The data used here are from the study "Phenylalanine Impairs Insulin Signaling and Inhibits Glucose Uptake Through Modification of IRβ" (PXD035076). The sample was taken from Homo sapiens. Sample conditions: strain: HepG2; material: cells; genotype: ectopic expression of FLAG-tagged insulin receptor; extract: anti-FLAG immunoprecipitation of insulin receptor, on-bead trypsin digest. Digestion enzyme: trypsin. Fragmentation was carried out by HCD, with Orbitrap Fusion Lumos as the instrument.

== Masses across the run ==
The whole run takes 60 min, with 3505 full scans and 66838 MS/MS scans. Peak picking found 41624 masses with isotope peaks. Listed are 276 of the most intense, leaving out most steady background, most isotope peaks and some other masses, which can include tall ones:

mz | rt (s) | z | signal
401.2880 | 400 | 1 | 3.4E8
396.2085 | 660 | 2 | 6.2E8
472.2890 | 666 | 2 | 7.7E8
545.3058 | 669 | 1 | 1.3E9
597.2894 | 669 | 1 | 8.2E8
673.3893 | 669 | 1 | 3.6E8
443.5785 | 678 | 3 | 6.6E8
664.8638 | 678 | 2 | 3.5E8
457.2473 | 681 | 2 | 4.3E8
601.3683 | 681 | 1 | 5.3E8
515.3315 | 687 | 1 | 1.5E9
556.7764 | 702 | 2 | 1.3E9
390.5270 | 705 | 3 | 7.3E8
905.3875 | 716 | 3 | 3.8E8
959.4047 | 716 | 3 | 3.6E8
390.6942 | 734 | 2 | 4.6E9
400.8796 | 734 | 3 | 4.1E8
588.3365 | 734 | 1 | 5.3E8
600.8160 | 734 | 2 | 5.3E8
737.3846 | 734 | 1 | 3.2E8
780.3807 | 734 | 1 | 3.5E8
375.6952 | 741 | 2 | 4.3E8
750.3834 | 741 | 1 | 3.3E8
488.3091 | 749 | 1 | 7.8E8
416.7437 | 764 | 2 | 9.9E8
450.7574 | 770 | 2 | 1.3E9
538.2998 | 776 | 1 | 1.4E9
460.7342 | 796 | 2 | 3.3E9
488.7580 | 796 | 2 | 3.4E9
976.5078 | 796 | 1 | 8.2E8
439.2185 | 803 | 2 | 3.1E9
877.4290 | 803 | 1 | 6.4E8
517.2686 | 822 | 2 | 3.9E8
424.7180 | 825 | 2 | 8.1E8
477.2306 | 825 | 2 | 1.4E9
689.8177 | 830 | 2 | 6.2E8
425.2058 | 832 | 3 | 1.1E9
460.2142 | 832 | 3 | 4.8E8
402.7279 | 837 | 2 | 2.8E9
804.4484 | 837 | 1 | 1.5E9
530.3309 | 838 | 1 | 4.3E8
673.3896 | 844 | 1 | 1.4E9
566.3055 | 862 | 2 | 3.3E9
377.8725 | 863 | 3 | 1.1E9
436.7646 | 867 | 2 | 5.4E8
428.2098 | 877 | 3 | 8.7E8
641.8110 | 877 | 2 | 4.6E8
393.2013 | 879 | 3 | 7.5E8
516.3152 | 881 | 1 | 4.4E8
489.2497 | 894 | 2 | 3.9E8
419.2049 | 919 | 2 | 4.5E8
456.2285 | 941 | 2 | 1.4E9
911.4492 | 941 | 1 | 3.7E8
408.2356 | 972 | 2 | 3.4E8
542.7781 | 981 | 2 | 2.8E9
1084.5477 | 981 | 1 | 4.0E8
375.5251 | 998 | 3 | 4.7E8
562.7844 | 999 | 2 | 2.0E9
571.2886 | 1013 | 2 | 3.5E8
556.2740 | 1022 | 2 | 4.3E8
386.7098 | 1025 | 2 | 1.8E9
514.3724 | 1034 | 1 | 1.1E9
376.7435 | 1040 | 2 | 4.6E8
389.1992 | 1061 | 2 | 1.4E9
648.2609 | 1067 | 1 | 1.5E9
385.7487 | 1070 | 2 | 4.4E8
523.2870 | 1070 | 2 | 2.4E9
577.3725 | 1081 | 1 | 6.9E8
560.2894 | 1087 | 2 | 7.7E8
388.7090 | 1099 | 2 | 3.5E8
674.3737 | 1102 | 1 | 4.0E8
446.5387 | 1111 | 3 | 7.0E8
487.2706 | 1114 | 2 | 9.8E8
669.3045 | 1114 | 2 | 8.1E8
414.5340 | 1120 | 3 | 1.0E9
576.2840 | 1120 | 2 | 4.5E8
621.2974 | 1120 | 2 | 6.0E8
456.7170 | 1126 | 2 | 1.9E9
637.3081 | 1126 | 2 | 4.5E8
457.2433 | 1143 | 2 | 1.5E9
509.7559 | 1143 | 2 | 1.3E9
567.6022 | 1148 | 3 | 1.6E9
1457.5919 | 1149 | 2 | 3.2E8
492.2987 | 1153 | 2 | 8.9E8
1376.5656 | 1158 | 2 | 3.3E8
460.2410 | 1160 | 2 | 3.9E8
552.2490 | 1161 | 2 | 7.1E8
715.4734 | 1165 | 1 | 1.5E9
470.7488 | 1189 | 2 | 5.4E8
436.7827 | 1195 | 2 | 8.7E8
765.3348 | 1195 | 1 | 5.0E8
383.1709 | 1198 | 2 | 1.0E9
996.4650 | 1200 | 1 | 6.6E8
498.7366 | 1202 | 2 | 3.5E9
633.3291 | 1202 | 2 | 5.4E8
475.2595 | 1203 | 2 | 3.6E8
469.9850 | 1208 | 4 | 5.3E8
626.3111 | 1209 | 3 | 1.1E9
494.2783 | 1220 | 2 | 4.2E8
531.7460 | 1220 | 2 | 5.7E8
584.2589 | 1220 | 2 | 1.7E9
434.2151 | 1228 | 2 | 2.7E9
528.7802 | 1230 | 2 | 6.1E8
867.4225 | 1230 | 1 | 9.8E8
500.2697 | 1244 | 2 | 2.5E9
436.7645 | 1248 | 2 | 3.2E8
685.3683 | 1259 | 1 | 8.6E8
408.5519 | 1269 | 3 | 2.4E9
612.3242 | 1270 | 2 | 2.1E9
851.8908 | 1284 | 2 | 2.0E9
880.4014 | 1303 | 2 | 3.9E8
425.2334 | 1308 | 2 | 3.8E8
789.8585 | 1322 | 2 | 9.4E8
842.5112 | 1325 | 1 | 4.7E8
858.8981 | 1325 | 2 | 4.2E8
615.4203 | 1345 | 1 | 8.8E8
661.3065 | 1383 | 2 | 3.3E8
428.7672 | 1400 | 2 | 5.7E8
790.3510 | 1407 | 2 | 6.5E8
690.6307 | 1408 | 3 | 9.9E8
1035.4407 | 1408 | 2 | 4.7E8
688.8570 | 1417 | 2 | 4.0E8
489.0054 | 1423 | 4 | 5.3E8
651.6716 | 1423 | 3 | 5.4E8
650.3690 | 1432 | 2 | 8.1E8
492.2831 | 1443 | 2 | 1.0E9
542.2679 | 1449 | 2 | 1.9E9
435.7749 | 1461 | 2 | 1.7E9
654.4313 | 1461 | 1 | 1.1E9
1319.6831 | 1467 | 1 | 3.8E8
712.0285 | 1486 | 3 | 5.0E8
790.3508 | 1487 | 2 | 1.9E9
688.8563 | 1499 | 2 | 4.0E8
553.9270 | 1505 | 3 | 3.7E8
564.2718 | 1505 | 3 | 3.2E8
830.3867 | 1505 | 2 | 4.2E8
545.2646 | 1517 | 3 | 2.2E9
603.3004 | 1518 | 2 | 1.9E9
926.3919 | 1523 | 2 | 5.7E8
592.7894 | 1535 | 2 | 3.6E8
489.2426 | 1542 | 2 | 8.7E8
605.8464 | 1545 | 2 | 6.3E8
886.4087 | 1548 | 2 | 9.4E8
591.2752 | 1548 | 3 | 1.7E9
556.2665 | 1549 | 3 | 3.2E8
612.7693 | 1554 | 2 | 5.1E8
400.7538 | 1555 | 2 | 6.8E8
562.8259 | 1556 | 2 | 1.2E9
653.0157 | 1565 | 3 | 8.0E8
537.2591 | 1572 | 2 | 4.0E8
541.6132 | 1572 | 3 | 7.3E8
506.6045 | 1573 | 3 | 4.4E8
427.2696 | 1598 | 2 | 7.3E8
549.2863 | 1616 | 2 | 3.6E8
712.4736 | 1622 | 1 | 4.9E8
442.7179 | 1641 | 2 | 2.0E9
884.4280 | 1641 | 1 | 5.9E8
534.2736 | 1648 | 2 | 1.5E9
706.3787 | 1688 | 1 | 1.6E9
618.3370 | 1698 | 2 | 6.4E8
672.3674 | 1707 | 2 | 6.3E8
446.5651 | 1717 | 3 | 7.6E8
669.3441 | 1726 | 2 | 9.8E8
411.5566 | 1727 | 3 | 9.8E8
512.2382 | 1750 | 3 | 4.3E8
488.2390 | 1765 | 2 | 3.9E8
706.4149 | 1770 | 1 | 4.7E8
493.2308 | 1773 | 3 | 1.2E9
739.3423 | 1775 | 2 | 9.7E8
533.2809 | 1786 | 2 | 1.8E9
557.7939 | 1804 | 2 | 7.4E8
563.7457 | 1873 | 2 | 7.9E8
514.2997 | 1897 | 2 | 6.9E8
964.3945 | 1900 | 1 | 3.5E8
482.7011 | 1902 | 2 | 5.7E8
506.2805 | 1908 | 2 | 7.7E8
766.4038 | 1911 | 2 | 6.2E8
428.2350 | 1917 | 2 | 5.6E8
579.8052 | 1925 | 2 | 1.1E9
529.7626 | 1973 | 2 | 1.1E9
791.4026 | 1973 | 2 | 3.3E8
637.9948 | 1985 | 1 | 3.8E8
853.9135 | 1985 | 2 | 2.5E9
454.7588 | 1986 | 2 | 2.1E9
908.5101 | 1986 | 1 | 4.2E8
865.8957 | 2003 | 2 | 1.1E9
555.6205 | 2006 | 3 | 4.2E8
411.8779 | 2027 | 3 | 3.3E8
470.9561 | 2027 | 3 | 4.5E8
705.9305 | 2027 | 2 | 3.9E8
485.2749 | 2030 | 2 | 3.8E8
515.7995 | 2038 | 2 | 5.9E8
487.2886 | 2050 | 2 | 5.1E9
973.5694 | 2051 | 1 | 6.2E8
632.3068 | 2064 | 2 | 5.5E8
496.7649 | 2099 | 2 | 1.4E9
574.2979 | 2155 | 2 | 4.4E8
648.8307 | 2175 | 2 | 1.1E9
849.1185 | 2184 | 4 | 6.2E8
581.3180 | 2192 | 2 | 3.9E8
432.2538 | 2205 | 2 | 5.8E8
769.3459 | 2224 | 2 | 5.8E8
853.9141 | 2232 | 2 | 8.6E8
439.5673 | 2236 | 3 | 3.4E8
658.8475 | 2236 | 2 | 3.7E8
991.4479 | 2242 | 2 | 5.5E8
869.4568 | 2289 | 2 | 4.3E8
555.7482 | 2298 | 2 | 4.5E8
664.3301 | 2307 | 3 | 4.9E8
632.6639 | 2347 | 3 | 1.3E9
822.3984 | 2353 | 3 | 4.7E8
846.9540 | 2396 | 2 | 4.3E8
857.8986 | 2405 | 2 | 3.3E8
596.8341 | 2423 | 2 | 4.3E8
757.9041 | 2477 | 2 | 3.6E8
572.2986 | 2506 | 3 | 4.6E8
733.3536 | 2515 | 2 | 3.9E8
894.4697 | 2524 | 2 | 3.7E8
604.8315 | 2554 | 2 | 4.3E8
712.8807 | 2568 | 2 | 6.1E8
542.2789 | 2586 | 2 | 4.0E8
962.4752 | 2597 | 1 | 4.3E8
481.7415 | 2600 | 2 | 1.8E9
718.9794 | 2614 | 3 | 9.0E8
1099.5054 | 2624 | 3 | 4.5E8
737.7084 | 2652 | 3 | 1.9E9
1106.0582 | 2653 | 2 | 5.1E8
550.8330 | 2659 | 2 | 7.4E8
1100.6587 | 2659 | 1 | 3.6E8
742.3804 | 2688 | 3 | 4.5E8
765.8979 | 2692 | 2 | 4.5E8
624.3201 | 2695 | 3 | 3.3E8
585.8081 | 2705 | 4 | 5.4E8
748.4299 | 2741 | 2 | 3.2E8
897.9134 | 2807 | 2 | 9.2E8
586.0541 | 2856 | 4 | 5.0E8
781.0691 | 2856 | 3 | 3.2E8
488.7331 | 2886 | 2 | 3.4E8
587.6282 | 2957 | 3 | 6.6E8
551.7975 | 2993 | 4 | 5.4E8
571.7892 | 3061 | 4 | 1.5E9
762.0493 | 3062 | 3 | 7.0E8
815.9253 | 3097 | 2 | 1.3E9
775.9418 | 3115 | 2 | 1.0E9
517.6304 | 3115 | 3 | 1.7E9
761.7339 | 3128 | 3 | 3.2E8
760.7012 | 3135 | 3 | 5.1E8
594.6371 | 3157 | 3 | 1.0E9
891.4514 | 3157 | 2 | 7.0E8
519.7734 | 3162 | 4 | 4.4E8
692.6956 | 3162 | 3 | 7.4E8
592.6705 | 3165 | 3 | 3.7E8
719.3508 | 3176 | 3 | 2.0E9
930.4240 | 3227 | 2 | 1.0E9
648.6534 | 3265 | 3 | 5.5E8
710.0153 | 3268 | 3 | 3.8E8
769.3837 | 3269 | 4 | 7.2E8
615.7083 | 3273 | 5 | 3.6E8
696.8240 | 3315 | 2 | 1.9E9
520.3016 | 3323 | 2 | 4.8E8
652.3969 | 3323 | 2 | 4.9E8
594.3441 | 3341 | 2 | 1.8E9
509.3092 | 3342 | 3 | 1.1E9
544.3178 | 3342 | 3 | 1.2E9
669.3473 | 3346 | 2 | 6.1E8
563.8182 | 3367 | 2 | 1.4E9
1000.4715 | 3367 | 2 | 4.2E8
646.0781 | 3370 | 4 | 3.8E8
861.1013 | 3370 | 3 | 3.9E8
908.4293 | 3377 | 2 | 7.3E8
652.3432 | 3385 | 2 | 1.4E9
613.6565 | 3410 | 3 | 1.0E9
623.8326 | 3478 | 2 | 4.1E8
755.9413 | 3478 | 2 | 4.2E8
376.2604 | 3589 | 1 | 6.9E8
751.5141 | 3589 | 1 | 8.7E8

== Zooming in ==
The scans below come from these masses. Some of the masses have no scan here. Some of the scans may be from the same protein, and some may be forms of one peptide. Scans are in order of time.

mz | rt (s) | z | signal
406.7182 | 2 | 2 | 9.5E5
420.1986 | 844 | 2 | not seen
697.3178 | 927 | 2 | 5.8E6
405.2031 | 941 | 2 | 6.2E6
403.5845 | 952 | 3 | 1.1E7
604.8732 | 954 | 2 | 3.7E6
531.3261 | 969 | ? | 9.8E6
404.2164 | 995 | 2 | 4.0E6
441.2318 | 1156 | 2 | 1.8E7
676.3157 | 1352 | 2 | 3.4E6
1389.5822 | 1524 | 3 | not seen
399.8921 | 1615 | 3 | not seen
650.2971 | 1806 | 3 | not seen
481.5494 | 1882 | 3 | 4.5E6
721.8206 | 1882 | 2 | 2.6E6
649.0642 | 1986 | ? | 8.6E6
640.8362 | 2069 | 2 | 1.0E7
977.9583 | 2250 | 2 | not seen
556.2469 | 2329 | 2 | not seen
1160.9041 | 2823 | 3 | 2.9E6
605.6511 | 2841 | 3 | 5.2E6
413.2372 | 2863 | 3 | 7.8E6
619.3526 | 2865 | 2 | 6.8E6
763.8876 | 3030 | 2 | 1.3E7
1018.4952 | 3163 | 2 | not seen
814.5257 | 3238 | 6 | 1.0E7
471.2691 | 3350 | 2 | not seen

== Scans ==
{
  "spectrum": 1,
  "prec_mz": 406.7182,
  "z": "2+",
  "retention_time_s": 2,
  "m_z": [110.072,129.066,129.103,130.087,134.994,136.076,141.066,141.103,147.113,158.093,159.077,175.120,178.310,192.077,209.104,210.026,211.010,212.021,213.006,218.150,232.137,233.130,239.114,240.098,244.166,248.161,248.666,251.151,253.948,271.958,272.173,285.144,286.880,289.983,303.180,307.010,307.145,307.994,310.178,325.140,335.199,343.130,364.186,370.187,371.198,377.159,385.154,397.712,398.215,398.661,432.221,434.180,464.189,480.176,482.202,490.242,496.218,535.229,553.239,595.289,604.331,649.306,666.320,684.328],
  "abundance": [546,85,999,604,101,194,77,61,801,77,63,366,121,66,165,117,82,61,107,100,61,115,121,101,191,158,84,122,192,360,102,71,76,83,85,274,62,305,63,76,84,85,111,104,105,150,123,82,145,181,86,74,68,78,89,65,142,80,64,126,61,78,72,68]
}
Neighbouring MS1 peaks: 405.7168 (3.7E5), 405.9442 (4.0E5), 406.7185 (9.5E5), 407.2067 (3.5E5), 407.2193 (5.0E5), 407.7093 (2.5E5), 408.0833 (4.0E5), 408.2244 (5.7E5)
Assigned peaks: y1-H2O = 129.10; y1 = 147.11; y1-NH3 = 130.09; imm H = 110.07; b5 = 496.22; b6 = 595.29; y7++ = 371.20; y2 = 218.15; b2 = 129.07; parent-H2O++ = 397.71; b7 = 666.32
Rank 1: AGHTEVAK (prob. 98%)

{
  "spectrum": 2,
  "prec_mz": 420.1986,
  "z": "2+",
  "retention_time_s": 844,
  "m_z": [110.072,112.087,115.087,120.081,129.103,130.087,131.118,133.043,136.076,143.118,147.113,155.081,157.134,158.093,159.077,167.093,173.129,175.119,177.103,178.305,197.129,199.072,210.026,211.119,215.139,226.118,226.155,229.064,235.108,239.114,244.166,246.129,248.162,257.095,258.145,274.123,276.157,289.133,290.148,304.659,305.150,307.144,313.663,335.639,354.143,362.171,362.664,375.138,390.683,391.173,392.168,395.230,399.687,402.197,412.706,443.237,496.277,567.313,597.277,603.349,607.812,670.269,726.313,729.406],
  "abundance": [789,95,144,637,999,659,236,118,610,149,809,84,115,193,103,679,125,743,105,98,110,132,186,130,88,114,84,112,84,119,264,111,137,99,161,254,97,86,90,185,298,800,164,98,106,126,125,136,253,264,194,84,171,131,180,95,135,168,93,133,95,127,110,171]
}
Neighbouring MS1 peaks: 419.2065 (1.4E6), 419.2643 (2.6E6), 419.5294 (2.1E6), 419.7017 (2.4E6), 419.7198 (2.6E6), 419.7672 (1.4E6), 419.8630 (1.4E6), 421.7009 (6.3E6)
Assigned peaks: y1 = 175.12; imm Y = 136.08; y1-NH3 = 158.09; b3 = 258.15; a2 = 173.13; y6 = 726.31; imm R-NH3 = 112.09
Rank 1: LSGEDYR (prob. 50%)

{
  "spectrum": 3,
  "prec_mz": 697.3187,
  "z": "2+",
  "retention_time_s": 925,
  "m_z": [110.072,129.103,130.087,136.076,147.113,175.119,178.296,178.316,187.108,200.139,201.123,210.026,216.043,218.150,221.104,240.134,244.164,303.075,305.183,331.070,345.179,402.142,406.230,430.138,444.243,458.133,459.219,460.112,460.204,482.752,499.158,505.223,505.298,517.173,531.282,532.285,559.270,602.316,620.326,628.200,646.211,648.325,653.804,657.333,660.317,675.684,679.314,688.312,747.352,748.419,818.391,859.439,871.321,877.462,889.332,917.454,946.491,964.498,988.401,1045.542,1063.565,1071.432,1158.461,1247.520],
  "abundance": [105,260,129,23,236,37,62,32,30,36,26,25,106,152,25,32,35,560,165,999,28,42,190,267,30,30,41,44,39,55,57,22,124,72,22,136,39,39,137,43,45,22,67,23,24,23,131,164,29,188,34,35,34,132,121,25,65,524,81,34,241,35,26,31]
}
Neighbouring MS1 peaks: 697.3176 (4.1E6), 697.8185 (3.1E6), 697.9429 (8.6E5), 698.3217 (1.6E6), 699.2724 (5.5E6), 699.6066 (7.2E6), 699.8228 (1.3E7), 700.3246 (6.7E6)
Assigned peaks: b2 = 331.07; a2 = 303.08; y9 = 964.50; b3 = 430.14; y1-H2O = 129.10; y10 = 1063.57; y1 = 147.11; y4 = 406.23; y7 = 748.42; y3 = 305.18; parent-H2O++ = 688.31; y2 = 218.15; y6 = 620.33; y10++ = 532.29; y8 = 877.46; y1-NH3 = 130.09; y5 = 505.30; b7 = 889.33; imm Y(ph) = 216.04; b8 = 988.40; b4 = 517.17; y11++ = 653.80; y9-H2O = 946.49; b4-H2O = 499.16; y9++ = 482.75; b5 = 646.21; b5-H2O = 628.20; a3 = 402.14; y6-H2O = 602.32; int SEKD = 460.20; y2-H2O = 200.14; b9-H2O = 1071.43; b7-H2O = 871.32; b11 = 1247.52; int VSEK = 444.24; int VS = 187.11; int SEK = 345.18; y2-NH3 = 201.12; imm Y = 136.08; parent-H3PO4++ = 648.33
Rank 1: SY(+79.97)VSEKDVTSAK (prob. 99%)

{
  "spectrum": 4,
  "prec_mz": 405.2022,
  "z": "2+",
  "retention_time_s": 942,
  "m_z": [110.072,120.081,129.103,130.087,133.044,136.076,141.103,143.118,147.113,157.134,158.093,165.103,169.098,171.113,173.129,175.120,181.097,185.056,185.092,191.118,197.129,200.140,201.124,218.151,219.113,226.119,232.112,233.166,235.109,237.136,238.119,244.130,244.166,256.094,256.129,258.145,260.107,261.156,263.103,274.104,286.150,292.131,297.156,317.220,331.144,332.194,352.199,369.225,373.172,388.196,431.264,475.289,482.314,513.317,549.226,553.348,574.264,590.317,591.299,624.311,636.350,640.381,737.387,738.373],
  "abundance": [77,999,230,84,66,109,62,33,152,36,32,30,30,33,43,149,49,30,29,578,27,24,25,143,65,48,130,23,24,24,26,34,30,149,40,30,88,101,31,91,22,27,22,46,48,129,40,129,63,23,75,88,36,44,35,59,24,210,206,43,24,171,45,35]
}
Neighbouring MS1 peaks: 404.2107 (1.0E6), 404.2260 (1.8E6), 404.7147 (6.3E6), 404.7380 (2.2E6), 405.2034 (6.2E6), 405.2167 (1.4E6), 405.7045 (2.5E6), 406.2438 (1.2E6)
Assigned peaks: imm F = 120.08; a2 = 191.12; y1-H2O = 129.10; y5 = 591.30; y1 = 147.11; int C(+57.02)V-CO = 232.11; y3 = 332.19; y2 = 261.16; int C(+57.02)V = 260.11; y1-NH3 = 130.09; y4 = 431.26; imm C(cam) = 133.04; b2 = 219.11; int C(+57.02)VA = 331.14; y2-NH3 = 244.13; int VA-CO = 143.12; int VA = 171.11; y5-NH3 = 574.26
Rank 1: AFC(+57.02)VANK (prob. 99%)
Looks chimeric with: APSALPPR/2 at m/z 404.74, with b2 = 169.10; y1 = 175.12; b3 = 256.13; y3 = 369.23; y4 = 482.31; y5 = 553.35; y6 = 640.38

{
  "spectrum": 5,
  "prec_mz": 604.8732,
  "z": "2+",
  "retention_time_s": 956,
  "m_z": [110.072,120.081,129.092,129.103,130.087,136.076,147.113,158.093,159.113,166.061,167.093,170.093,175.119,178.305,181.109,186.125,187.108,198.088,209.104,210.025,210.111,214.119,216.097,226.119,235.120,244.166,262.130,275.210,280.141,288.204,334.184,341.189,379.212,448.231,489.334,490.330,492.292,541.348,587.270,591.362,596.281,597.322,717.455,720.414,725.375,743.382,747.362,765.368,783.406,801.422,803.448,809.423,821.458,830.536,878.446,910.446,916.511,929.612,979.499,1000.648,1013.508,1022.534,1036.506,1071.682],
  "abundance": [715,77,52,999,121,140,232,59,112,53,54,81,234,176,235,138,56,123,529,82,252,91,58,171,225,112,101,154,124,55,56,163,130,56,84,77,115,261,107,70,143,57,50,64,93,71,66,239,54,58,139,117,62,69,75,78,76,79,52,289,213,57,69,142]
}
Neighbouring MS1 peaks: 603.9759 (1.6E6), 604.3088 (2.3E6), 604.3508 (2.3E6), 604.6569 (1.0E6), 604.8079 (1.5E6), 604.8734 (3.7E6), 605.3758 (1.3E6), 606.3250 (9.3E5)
Assigned peaks: y1-H2O = 129.10; imm H = 110.07; b2 = 209.10; y9 = 1000.65; a2 = 181.11; y1 = 147.11; y2 = 275.21; y10 = 1071.68; b8-H2O = 803.45; b4 = 379.21; b3 = 280.14; y1-NH3 = 130.09; b5 = 492.29; b3-H2O = 262.13; y4 = 489.33; y8 = 929.61; b9-H2O = 916.51; b6 = 591.36; y7 = 830.54; b7 = 720.41; b8 = 821.46; y6 = 717.46
Rank 1: HAAVLVETIKK (prob. 99%)

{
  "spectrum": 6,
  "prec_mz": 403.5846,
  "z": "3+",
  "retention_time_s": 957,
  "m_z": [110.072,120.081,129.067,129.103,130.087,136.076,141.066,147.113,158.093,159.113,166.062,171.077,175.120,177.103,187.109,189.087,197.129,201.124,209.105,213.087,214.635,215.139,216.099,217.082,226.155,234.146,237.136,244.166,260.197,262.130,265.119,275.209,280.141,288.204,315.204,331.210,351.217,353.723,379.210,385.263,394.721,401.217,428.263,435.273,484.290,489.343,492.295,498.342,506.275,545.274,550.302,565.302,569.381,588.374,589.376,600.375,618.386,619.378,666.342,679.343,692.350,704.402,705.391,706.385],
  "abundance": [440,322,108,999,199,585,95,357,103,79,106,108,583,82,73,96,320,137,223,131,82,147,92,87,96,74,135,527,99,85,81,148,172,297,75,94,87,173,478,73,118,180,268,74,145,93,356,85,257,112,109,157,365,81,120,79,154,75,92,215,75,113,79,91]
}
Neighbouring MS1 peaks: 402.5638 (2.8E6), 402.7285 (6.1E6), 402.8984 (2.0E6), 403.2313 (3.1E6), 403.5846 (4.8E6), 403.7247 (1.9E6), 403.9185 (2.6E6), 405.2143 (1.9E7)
The same neutral mass as scan 5, in a different charge state and at about the same time. Shared peaks include scan 5's b2, b3, b4, b5, y1, y2 and y4.
Assigned peaks: y1-H2O = 129.10; b4 = 379.21; imm H = 110.07; y1 = 147.11; b5 = 492.30; b2 = 209.11; y1-NH3 = 130.09; b3 = 280.14; y5 = 618.39; y2 = 275.21; y4 = 489.34; a4 = 351.22; b3-H2O = 262.13; y5-H2O = 600.38
Rank 1: HAAVLVETIKK (prob. 99%)

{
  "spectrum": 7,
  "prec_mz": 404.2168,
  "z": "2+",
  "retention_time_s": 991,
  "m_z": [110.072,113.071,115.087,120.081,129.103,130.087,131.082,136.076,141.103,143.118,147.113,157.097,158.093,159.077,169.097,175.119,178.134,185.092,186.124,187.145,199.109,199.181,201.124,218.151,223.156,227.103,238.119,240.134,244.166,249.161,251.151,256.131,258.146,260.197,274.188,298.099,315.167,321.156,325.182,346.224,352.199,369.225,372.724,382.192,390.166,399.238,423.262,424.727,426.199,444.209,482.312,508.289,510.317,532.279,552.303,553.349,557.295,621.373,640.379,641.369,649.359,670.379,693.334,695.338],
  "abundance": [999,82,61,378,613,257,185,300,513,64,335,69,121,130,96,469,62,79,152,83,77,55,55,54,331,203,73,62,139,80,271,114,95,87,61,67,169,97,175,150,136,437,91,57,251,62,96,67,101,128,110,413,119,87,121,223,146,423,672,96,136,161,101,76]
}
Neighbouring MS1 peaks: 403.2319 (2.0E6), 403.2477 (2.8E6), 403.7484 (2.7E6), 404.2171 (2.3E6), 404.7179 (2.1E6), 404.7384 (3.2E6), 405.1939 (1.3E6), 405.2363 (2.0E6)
Assigned peaks: y1-H2O = 129.10; y1 = 147.11; imm Y = 136.08; y1-NH3 = 130.09; a2 = 131.08; y5++ = 325.18; y5 = 649.36; b2 = 159.08; y4 = 552.30; b3 = 256.13; y3 = 423.26; y2 = 260.20; b3-H2O = 238.12
Rank 1: ASPEYLK (prob. 98%)
Looks chimeric with: APSALPPR/2 at m/z 404.74, with b2 = 169.10; y1 = 175.12; y3 = 369.23; y4 = 482.31; y5 = 553.35; y6 = 640.38

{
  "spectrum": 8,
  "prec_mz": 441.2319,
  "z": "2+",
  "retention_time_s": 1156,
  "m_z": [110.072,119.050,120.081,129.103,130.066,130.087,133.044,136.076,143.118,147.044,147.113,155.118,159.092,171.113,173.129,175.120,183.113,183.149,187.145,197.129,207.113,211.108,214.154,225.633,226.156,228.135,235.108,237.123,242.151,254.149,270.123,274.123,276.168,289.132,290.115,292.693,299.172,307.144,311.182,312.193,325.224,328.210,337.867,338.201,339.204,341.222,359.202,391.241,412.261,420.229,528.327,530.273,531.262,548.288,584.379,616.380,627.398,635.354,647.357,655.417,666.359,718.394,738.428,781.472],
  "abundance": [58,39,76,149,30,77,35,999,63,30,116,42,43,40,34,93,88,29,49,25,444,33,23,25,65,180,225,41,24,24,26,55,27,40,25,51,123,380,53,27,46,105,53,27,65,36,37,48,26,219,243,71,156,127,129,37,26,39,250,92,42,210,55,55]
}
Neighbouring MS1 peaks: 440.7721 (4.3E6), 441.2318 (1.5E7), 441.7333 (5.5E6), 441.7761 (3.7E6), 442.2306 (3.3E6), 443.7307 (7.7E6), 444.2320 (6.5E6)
Assigned peaks: imm Y = 136.08; a2 = 207.11; y2 = 307.14; y5 = 647.36; b2 = 235.11; y3 = 420.23; y6 = 718.39; y4-NH3 = 531.26; y1-H2O = 129.10; y4 = 548.29; y1 = 147.11; y1-NH3 = 130.09; y4-H2O = 530.27; int AV-CO = 143.12; int IC(+57.02) = 274.12; y2-H2O = 289.13; int AV = 171.11; int VQI = 341.22; imm C(cam) = 133.04; y2-NH3 = 290.12; int QI = 242.15; int QI-CO = 214.15
Rank 1: YAVQIC(+57.02)K (prob. 99%)
Looks chimeric with: AGVAPLQVK/2 at m/z 441.77, with b3 = 228.14; b4 = 299.17; y5 = 584.38; y6 = 655.42

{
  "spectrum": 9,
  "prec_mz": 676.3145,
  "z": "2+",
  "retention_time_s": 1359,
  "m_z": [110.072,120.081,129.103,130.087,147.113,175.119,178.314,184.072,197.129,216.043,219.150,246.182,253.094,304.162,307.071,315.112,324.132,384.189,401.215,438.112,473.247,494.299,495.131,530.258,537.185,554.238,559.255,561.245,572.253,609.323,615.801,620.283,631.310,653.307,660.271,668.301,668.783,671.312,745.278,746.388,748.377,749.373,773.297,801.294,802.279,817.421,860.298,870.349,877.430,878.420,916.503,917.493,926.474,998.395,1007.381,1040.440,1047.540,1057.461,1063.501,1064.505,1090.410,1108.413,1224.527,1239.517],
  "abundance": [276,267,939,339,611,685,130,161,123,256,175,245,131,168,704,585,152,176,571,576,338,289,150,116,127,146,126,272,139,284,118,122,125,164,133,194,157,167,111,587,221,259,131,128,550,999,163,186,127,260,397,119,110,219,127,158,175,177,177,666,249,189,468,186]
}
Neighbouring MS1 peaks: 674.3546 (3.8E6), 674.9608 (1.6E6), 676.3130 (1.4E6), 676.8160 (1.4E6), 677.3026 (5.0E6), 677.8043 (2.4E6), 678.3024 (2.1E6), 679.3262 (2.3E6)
Assigned peaks: y1 = 175.12; y4 = 473.25; imm F = 120.08; y6 = 748.38; y8 = 1063.50; y7 = 877.43
Rank 1: KC(+57.02)WEFQPSNR (prob. 90%)

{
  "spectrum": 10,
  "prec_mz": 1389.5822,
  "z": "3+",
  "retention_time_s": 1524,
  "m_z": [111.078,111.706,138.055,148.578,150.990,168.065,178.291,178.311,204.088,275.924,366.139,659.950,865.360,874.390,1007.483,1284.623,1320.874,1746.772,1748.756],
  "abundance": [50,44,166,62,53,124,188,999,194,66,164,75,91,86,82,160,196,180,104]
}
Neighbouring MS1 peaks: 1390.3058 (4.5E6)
Assigned peaks: none
Rank 1: no confident match

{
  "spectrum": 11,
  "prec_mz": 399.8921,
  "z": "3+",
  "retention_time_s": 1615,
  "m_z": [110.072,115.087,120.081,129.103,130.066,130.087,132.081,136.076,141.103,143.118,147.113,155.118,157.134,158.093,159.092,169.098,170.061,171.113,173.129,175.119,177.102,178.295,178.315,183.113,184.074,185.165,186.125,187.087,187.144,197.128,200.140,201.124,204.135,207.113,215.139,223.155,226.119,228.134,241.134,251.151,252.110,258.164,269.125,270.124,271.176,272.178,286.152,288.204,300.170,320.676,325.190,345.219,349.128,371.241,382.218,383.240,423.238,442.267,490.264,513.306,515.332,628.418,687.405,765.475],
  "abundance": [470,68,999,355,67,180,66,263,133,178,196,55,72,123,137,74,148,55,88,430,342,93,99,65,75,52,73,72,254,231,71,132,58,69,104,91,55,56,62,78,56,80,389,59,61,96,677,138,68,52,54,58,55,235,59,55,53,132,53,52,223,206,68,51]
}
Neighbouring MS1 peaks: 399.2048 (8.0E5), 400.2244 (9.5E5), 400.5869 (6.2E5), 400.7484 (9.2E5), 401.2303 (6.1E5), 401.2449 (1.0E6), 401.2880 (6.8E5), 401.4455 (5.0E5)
Assigned peaks: imm F = 120.08; imm H = 110.07; y1 = 175.12; a2 = 177.10; y4 = 515.33; y5 = 628.42; y2 = 288.20; y1-NH3 = 158.09; y4++ = 258.16; b2-H2O = 187.09; y2-NH3 = 271.18; y6++ = 383.24; y6 = 765.48
Rank 1: GFNNHINLIR (prob. 50%)

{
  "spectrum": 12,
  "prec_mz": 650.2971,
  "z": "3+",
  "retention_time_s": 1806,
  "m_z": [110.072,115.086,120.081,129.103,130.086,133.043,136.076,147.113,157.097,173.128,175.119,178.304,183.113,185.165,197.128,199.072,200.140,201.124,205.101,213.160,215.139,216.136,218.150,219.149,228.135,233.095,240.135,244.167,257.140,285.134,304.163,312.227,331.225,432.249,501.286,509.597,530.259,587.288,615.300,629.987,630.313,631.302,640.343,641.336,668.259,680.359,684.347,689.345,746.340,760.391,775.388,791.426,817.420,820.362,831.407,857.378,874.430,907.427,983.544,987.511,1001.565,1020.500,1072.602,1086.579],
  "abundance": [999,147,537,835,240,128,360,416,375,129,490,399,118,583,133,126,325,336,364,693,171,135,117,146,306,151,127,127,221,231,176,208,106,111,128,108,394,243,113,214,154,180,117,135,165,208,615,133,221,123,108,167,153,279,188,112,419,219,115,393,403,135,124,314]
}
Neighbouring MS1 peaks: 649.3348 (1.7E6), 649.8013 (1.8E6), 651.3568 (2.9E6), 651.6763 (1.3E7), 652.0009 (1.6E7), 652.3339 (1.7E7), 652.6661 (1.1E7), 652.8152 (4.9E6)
Assigned peaks: none
Rank 1: unidentified

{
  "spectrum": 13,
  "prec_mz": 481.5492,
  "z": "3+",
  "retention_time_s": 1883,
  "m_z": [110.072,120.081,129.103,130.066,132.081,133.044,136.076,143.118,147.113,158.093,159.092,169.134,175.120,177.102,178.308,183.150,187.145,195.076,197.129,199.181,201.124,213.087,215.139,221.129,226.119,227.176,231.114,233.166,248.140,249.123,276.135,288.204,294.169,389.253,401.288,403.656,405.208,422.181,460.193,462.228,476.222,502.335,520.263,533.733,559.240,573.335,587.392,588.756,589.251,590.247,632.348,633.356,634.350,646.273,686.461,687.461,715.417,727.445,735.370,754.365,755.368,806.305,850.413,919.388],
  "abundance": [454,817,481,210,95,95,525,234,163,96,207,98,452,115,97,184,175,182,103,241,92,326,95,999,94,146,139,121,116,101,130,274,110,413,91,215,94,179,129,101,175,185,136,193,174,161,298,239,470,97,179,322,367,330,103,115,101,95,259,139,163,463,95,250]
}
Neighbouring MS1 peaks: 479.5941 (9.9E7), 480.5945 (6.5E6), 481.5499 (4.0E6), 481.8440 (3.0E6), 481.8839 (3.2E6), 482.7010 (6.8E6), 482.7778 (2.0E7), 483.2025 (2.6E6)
Assigned peaks: a2 = 221.13; imm F = 120.08; y9-NH3++ = 589.25; y6 = 806.31; imm H = 110.07; y1 = 175.12; y5 = 646.27; y7 = 919.39; y9-H2O++ = 588.76; y6++ = 403.66; y8++ = 533.73; y3 = 422.18; y4 = 559.24; b2-H2O = 231.11; int FQ = 276.14; y7++ = 460.19; int FQ-CO = 248.14; b2 = 249.12; y1-NH3 = 158.09; imm C(cam) = 133.04
Rank 1: TFQFLC(+57.02)SHSC(+57.02)R (prob. 99%)
Looks chimeric with: RHPEYAVSVLLR/3 at m/z 480.61, with y2 = 288.20; b2 = 294.17; y3 = 401.29; b4 = 520.26; y5 = 587.39; y6 = 686.46; b6 = 754.37

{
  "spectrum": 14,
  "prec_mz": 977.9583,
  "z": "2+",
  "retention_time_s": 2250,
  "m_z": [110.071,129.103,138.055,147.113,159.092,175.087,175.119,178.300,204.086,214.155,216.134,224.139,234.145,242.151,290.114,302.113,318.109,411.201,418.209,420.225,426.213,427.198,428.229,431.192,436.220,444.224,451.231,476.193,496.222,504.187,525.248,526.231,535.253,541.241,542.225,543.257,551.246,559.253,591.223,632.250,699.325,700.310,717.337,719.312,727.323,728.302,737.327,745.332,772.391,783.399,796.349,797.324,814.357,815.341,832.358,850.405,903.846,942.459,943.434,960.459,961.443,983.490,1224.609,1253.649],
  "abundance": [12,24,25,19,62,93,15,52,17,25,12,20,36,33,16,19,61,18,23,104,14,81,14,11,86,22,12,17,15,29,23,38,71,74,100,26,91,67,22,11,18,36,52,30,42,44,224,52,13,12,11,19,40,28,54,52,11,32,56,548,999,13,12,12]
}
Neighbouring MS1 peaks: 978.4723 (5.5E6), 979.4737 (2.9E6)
Assigned peaks: none
Rank 1: unknown

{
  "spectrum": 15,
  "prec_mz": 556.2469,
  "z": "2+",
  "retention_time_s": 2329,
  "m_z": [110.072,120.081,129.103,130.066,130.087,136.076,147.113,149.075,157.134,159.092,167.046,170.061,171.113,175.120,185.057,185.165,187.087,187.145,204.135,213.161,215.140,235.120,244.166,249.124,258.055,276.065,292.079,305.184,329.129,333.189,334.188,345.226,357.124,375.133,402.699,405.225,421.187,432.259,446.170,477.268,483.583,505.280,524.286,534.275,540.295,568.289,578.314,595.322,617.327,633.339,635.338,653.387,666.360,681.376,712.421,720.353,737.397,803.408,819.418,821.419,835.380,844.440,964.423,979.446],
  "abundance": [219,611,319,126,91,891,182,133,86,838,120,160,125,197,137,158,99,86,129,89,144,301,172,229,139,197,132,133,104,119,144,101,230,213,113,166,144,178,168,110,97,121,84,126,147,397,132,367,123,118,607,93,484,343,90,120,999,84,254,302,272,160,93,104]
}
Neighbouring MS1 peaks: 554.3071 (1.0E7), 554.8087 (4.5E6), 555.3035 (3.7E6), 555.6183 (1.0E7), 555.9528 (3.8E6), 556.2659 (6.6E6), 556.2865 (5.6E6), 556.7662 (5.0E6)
Assigned peaks: imm W = 159.09; imm F = 120.08; y1-H2O = 129.10; y6 = 835.38; a2 = 249.12; y1 = 147.11; y3 = 421.19; y4 = 534.28; y5 = 720.35; y7 = 964.42; y1-NH3 = 130.09
Rank 1: FEDWLC(+57.02)NK (prob. 99%)
Looks chimeric with: MC(+57.02)WQFNPK/2 at m/z 555.75, with y2 = 244.17; b2 = 292.08; y4 = 505.28; y5 = 633.34; y6 = 819.42; y7 = 979.45

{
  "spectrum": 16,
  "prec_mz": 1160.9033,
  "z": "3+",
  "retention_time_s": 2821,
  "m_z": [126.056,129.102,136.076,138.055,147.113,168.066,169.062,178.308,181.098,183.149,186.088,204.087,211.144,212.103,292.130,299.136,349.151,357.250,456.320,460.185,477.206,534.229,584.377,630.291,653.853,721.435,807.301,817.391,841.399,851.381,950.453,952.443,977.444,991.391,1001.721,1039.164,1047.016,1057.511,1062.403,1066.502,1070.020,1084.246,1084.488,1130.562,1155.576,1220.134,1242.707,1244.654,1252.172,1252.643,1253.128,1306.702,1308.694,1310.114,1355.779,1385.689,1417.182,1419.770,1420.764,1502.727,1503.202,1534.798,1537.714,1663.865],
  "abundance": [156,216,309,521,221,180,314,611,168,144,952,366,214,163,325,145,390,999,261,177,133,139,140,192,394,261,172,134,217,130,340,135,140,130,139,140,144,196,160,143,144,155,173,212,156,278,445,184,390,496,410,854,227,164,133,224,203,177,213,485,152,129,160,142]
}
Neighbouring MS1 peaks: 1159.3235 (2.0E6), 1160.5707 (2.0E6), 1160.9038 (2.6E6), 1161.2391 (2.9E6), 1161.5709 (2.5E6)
Assigned peaks: y3 = 357.25; b2 = 186.09; y11 = 1306.70; y22++ = 1252.64; y27++ = 1502.73; y11++ = 653.85; b3 = 349.15; int QY = 292.13; b2-NH3 = 169.06; imm Y = 136.08; y4 = 456.32; y6 = 721.44; y1 = 147.11; y1-H2O = 129.10; int LP = 211.14; y12 iso1 = 1420.76; b6-NH3 = 630.29; y12 = 1419.77; b4-NH3 = 460.19; y23++ = 1310.11; int PN = 212.10; int PNS = 299.14; y18++ = 1047.02; int LP-CO = 183.15; y5 = 584.38; b9 = 977.44; b5 = 534.23; y12-CH4SO = 1355.78; b4 = 477.21; y13 = 1534.80
Rank 1: GQYQGLSQDPNSLSN(+0.98)LDQDLPNNM(+15.99)IHQVPIK (prob. 45%); alternatively GQYQGLSQDPNSLSNLDQ(+0.98)DLPNNM(+15.99)IHQVPIK (prob. 40%); alternatively GQYQGLSQDPN(+0.98)SLSNLDQDLPNNM(+15.99)IHQVPIK (prob. 5%); alternatively GQYQGLSQDPNSLSNLDQDLPNNM(+15.99)IHQVPIK isolated at M+1 (prob. 5%)

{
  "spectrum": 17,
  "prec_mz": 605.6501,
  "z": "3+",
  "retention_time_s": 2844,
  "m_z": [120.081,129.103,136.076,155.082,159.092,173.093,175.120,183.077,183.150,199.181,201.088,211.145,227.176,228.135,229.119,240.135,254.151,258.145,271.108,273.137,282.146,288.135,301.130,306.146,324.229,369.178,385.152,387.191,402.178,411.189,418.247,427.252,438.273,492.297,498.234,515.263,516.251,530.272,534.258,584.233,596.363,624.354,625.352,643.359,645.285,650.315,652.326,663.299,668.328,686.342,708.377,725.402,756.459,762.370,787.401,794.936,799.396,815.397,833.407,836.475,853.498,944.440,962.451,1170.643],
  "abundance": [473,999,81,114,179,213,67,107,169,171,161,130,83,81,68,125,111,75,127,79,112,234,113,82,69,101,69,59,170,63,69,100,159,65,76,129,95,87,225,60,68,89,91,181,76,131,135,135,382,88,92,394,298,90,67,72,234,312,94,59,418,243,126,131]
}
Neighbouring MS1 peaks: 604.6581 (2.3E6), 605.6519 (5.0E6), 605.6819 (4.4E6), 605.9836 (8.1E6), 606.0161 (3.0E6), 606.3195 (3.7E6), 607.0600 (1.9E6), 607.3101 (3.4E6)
Assigned peaks: y1-H2O = 129.10; imm F = 120.08; y7 = 853.50; b6-H2O = 668.33; b7-H2O = 815.40; b8-H2O = 944.44; int EKEF = 534.26; a2 = 173.09; y5 = 643.36; imm W = 159.09; b2 = 201.09; b8 = 962.45; b3-H2O = 282.15; b2-H2O = 183.08; int EKE-H2O = 369.18; y7++ = 427.25; b7 = 833.41; b6 = 686.34; b4-H2O = 411.19; y7-NH3 = 836.48; int EKE = 387.19
Rank 1: EAVEKEFEPLPNWVK (prob. 90%)

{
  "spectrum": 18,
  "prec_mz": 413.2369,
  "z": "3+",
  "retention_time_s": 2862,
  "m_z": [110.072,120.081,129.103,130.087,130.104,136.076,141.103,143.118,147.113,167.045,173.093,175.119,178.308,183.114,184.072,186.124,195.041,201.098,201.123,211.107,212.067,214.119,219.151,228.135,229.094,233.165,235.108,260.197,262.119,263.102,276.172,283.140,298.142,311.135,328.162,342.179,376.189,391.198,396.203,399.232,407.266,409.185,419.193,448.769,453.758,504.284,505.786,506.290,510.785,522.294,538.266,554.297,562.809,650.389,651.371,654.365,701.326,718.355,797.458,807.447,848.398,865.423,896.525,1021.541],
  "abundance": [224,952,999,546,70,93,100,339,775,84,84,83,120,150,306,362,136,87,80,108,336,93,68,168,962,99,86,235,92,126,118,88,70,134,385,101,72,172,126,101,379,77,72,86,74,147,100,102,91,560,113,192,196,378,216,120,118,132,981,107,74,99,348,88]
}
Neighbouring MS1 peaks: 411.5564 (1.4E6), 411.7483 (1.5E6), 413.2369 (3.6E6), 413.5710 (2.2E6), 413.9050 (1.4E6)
Assigned peaks: y1-H2O = 129.10; y6 = 797.46; int NN = 229.09; imm F = 120.08; y1 = 147.11; y4 = 522.29; y1-NH3 = 130.09; int NNV = 328.16; y3 = 407.27; y5 = 650.39; int NV-CO = 186.12; y7 = 896.53; y2 = 260.20; y9++ = 562.81; y9-NH3++ = 554.30; int FKD = 391.20; b2 = 228.14; y4-H2O = 504.28; int DF = 263.10; int FK = 276.17; int FKDF = 538.27; b2-NH3 = 211.11; y8++ iso1 = 506.29; y6++ = 399.23; b3 = 342.18; y8++ = 505.79; int NV = 214.12; int NN-CO = 201.10; y7++ = 448.77; int DF-CO = 235.11; int DFL = 376.19; y1-H2O iso1 = 130.10
Rank 1: INNVFKDFLK (prob. 99%)

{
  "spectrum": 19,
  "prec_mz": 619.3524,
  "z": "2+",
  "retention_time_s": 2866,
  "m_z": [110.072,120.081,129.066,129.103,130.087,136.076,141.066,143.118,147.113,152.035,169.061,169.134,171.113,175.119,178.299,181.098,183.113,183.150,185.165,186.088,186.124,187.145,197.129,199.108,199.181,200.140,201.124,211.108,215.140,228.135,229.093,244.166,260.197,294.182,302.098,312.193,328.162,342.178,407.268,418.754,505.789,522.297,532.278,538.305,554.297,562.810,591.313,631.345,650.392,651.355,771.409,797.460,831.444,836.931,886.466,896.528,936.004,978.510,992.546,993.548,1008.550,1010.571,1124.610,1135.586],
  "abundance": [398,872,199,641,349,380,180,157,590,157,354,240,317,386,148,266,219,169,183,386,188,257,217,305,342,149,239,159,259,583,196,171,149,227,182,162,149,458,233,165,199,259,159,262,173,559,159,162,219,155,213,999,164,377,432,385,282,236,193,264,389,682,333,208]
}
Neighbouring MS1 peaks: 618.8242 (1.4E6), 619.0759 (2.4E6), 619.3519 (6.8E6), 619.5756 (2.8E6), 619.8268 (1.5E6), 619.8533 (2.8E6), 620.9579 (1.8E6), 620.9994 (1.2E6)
Same neutral mass as scan 18, at another charge and at about the same time. Recurring here: that scan's y2, y3, y4, y5, y6, y7, y8++ and y9++.
Assigned peaks: y6 = 797.46; imm F = 120.08; y8 = 1010.57; y1-H2O = 129.10; y1 = 147.11; b2 = 228.14; y9++ = 562.81; b3 = 342.18; y7 = 896.53; y1-NH3 = 130.09; y9 = 1124.61; y8-NH3 = 993.55; y4 = 522.30; b8 = 978.51; y3 = 407.27; y5 = 650.39; y8++ = 505.79; int NN = 229.09; y9-NH3++ = 554.30; b7 = 831.44; b2-NH3 = 211.11; a2 = 200.14; y2 = 260.20; int NNV = 328.16
Rank 1: INNVFKDFLK (prob. 99%)

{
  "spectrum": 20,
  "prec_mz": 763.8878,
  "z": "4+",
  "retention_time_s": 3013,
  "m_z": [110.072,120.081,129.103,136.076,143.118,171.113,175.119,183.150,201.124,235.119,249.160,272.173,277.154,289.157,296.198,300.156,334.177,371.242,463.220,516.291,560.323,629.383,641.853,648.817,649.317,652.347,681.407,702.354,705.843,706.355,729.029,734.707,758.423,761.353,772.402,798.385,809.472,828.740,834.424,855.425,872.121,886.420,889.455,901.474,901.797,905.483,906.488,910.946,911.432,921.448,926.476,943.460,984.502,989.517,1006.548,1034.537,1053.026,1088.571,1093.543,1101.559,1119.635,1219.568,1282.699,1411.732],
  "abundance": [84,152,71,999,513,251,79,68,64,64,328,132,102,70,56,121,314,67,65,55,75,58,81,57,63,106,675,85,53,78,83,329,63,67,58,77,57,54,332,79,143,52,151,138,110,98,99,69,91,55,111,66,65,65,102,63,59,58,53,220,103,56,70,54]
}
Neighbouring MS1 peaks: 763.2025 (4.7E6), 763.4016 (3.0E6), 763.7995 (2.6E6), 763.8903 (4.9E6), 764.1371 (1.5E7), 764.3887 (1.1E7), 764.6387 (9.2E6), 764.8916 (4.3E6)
Assigned peaks: imm Y = 136.08; y6 = 681.41; a2 = 143.12; int YL-CO = 249.16; b3 = 334.18; b2 = 171.11; y2 = 272.17; int LGE = 300.16; int YL = 277.15; y8-NH3 = 906.49; imm H = 110.07; y1 = 175.12; y3 = 371.24; b16++ = 943.46; int YLGE = 463.22; int PH = 235.12; y7 = 809.47; int VVP = 296.20
Rank 1: AVYLGELPHD(+57.02)QDVVEYIMNQPNVVPR (prob. 10%); alternatively AVYLGELPHDQD(+57.02)VVEYIMNQPNVVPR (prob. 10%); alternatively AVYLGELPH(+57.02)DQDVVEYIMNQPNVVPR (prob. 10%)

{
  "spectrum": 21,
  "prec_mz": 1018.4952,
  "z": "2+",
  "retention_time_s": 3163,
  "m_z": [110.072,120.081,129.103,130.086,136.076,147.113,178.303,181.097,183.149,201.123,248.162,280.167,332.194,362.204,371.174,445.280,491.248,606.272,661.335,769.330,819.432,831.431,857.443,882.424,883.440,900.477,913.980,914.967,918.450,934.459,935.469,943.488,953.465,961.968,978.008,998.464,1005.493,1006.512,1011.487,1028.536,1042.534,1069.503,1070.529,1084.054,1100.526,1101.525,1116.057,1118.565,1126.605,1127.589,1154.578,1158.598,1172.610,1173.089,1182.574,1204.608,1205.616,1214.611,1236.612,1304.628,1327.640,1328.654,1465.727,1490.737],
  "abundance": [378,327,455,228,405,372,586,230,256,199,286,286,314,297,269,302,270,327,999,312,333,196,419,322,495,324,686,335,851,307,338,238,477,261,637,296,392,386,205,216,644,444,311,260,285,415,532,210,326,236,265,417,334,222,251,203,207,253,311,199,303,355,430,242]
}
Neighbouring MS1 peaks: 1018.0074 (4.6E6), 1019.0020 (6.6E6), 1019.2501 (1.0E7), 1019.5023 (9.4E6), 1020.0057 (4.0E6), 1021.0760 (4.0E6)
Assigned peaks: y15++ = 918.45; y8 = 953.47; y1-H2O = 129.10; imm Y = 136.08; imm H = 110.07; y1 = 147.11; y11 = 1328.65; y5 = 606.27; imm F = 120.08; y7 = 882.42; y6 = 769.33; int LFAL = 445.28; y3 = 362.20; b3-H2O = 280.17; y2 = 248.16; y9 = 1100.53; y4 = 491.25; int PLC(+57.02) = 371.17; b10 = 1154.58; y16++ = 961.97; y1-NH3 = 130.09; b2 = 201.12
Rank 1: ISPLC(+57.02)HN(+0.98)LFALYDENTK (prob. 25%)

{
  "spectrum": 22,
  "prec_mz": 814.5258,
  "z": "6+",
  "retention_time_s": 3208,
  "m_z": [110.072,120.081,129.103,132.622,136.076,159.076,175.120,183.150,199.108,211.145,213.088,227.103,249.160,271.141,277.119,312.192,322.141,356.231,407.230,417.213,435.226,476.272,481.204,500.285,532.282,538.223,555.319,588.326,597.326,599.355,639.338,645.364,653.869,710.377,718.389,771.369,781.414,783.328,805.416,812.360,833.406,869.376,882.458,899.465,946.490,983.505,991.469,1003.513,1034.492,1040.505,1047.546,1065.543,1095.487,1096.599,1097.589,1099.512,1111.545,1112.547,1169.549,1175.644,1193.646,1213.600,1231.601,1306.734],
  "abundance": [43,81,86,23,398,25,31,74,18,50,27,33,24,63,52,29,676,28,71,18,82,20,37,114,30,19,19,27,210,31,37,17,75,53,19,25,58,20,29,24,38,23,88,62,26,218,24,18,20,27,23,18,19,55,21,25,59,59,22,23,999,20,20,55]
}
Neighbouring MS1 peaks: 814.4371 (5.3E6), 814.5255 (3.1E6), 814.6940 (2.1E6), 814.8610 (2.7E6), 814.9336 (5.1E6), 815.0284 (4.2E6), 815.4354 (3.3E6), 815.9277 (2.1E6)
Assigned peaks: none
Rank 1: unknown
A peptide near this m/z would explain some peaks: TGYLPITTAAYDLTK/2 at m/z 814.44, with b2 = 159.08; b3 = 322.14; b4 = 435.23; y4 = 476.27; y5 = 639.34; b6 = 645.36; y6 = 710.38; y7 = 781.41; y8 = 882.46; y9 = 983.51; y11 = 1193.65; y12 = 1306.73

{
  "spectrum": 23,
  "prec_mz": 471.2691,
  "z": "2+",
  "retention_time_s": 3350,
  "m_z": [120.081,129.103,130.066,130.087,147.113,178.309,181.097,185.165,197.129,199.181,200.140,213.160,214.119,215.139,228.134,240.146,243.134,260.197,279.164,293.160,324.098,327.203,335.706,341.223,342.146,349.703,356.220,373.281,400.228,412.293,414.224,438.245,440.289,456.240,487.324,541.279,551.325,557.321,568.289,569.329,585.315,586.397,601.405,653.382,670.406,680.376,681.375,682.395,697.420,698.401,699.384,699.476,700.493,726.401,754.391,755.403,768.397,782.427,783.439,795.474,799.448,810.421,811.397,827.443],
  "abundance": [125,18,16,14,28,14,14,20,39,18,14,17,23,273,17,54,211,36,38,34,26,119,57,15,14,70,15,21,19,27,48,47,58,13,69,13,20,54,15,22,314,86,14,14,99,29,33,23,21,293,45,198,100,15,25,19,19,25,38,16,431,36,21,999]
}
Assigned peaks: none
Rank 1: no confident match

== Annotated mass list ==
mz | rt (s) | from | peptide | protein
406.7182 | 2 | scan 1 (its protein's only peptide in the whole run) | AGHTEVAK | ANK1 (rests on one peptide)
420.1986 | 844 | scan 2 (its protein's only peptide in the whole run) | LSGEDYR (uncertain) | MYO9A (or a close relative), if the peptide is right (rests on one peptide)
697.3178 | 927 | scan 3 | SY(+79.97)VSEKDVTSAK | LRPPRC
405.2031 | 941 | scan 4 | AFC(+57.02)VANK | ACAP2
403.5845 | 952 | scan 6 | HAAVLVETIKK | CLASP2
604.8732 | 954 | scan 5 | HAAVLVETIKK | CLASP2
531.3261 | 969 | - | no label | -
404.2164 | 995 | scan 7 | ASPEYLK | TTC13
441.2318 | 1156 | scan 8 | YAVQIC(+57.02)K | JAK1
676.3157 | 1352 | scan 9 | KC(+57.02)WEFQPSNR | JAK1
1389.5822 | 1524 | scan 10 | no label | -
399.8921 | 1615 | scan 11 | GFNNHINLIR (only a guess) | TTC13, if the peptide is right
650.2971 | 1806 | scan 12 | no label | -
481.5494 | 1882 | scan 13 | TFQFLC(+57.02)SHSC(+57.02)R | GEMIN4
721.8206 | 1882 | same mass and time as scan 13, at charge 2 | TFQFLC(+57.02)SHSC(+57.02)R | GEMIN4
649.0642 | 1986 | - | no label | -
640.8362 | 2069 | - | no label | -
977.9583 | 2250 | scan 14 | no label | -
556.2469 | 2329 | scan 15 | FEDWLC(+57.02)NK | RBM5
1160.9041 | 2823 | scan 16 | GQYQGLSQDPNSLSN(+0.98)LDQDLPNNM(+15.99)IHQVPIK (modification uncertain) | UGGT1
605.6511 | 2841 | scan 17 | EAVEKEFEPLPNWVK | HSP90B2P
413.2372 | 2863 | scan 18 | INNVFKDFLK | JAK1
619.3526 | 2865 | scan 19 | INNVFKDFLK | JAK1
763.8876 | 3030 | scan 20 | AVYLGELPHD(+57.02)QDVVEYIMNQPNVVPR (only a guess) | UGGT1, if the peptide is right
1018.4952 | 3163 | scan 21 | ISPLC(+57.02)HN(+0.98)LFALYDENTK (only a guess) | JAK1, if the peptide is right
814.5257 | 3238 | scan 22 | no label | -
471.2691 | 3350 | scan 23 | no label | -

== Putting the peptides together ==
- Scans 8, 9, 18 and 19: 3 peptides of Tyrosine-protein kinase JAK1 (JAK1, P23458). These scans cover residues 240-249, 983-989 and 1130-1139 of its 1154 residues. Scan 21 may belong here too.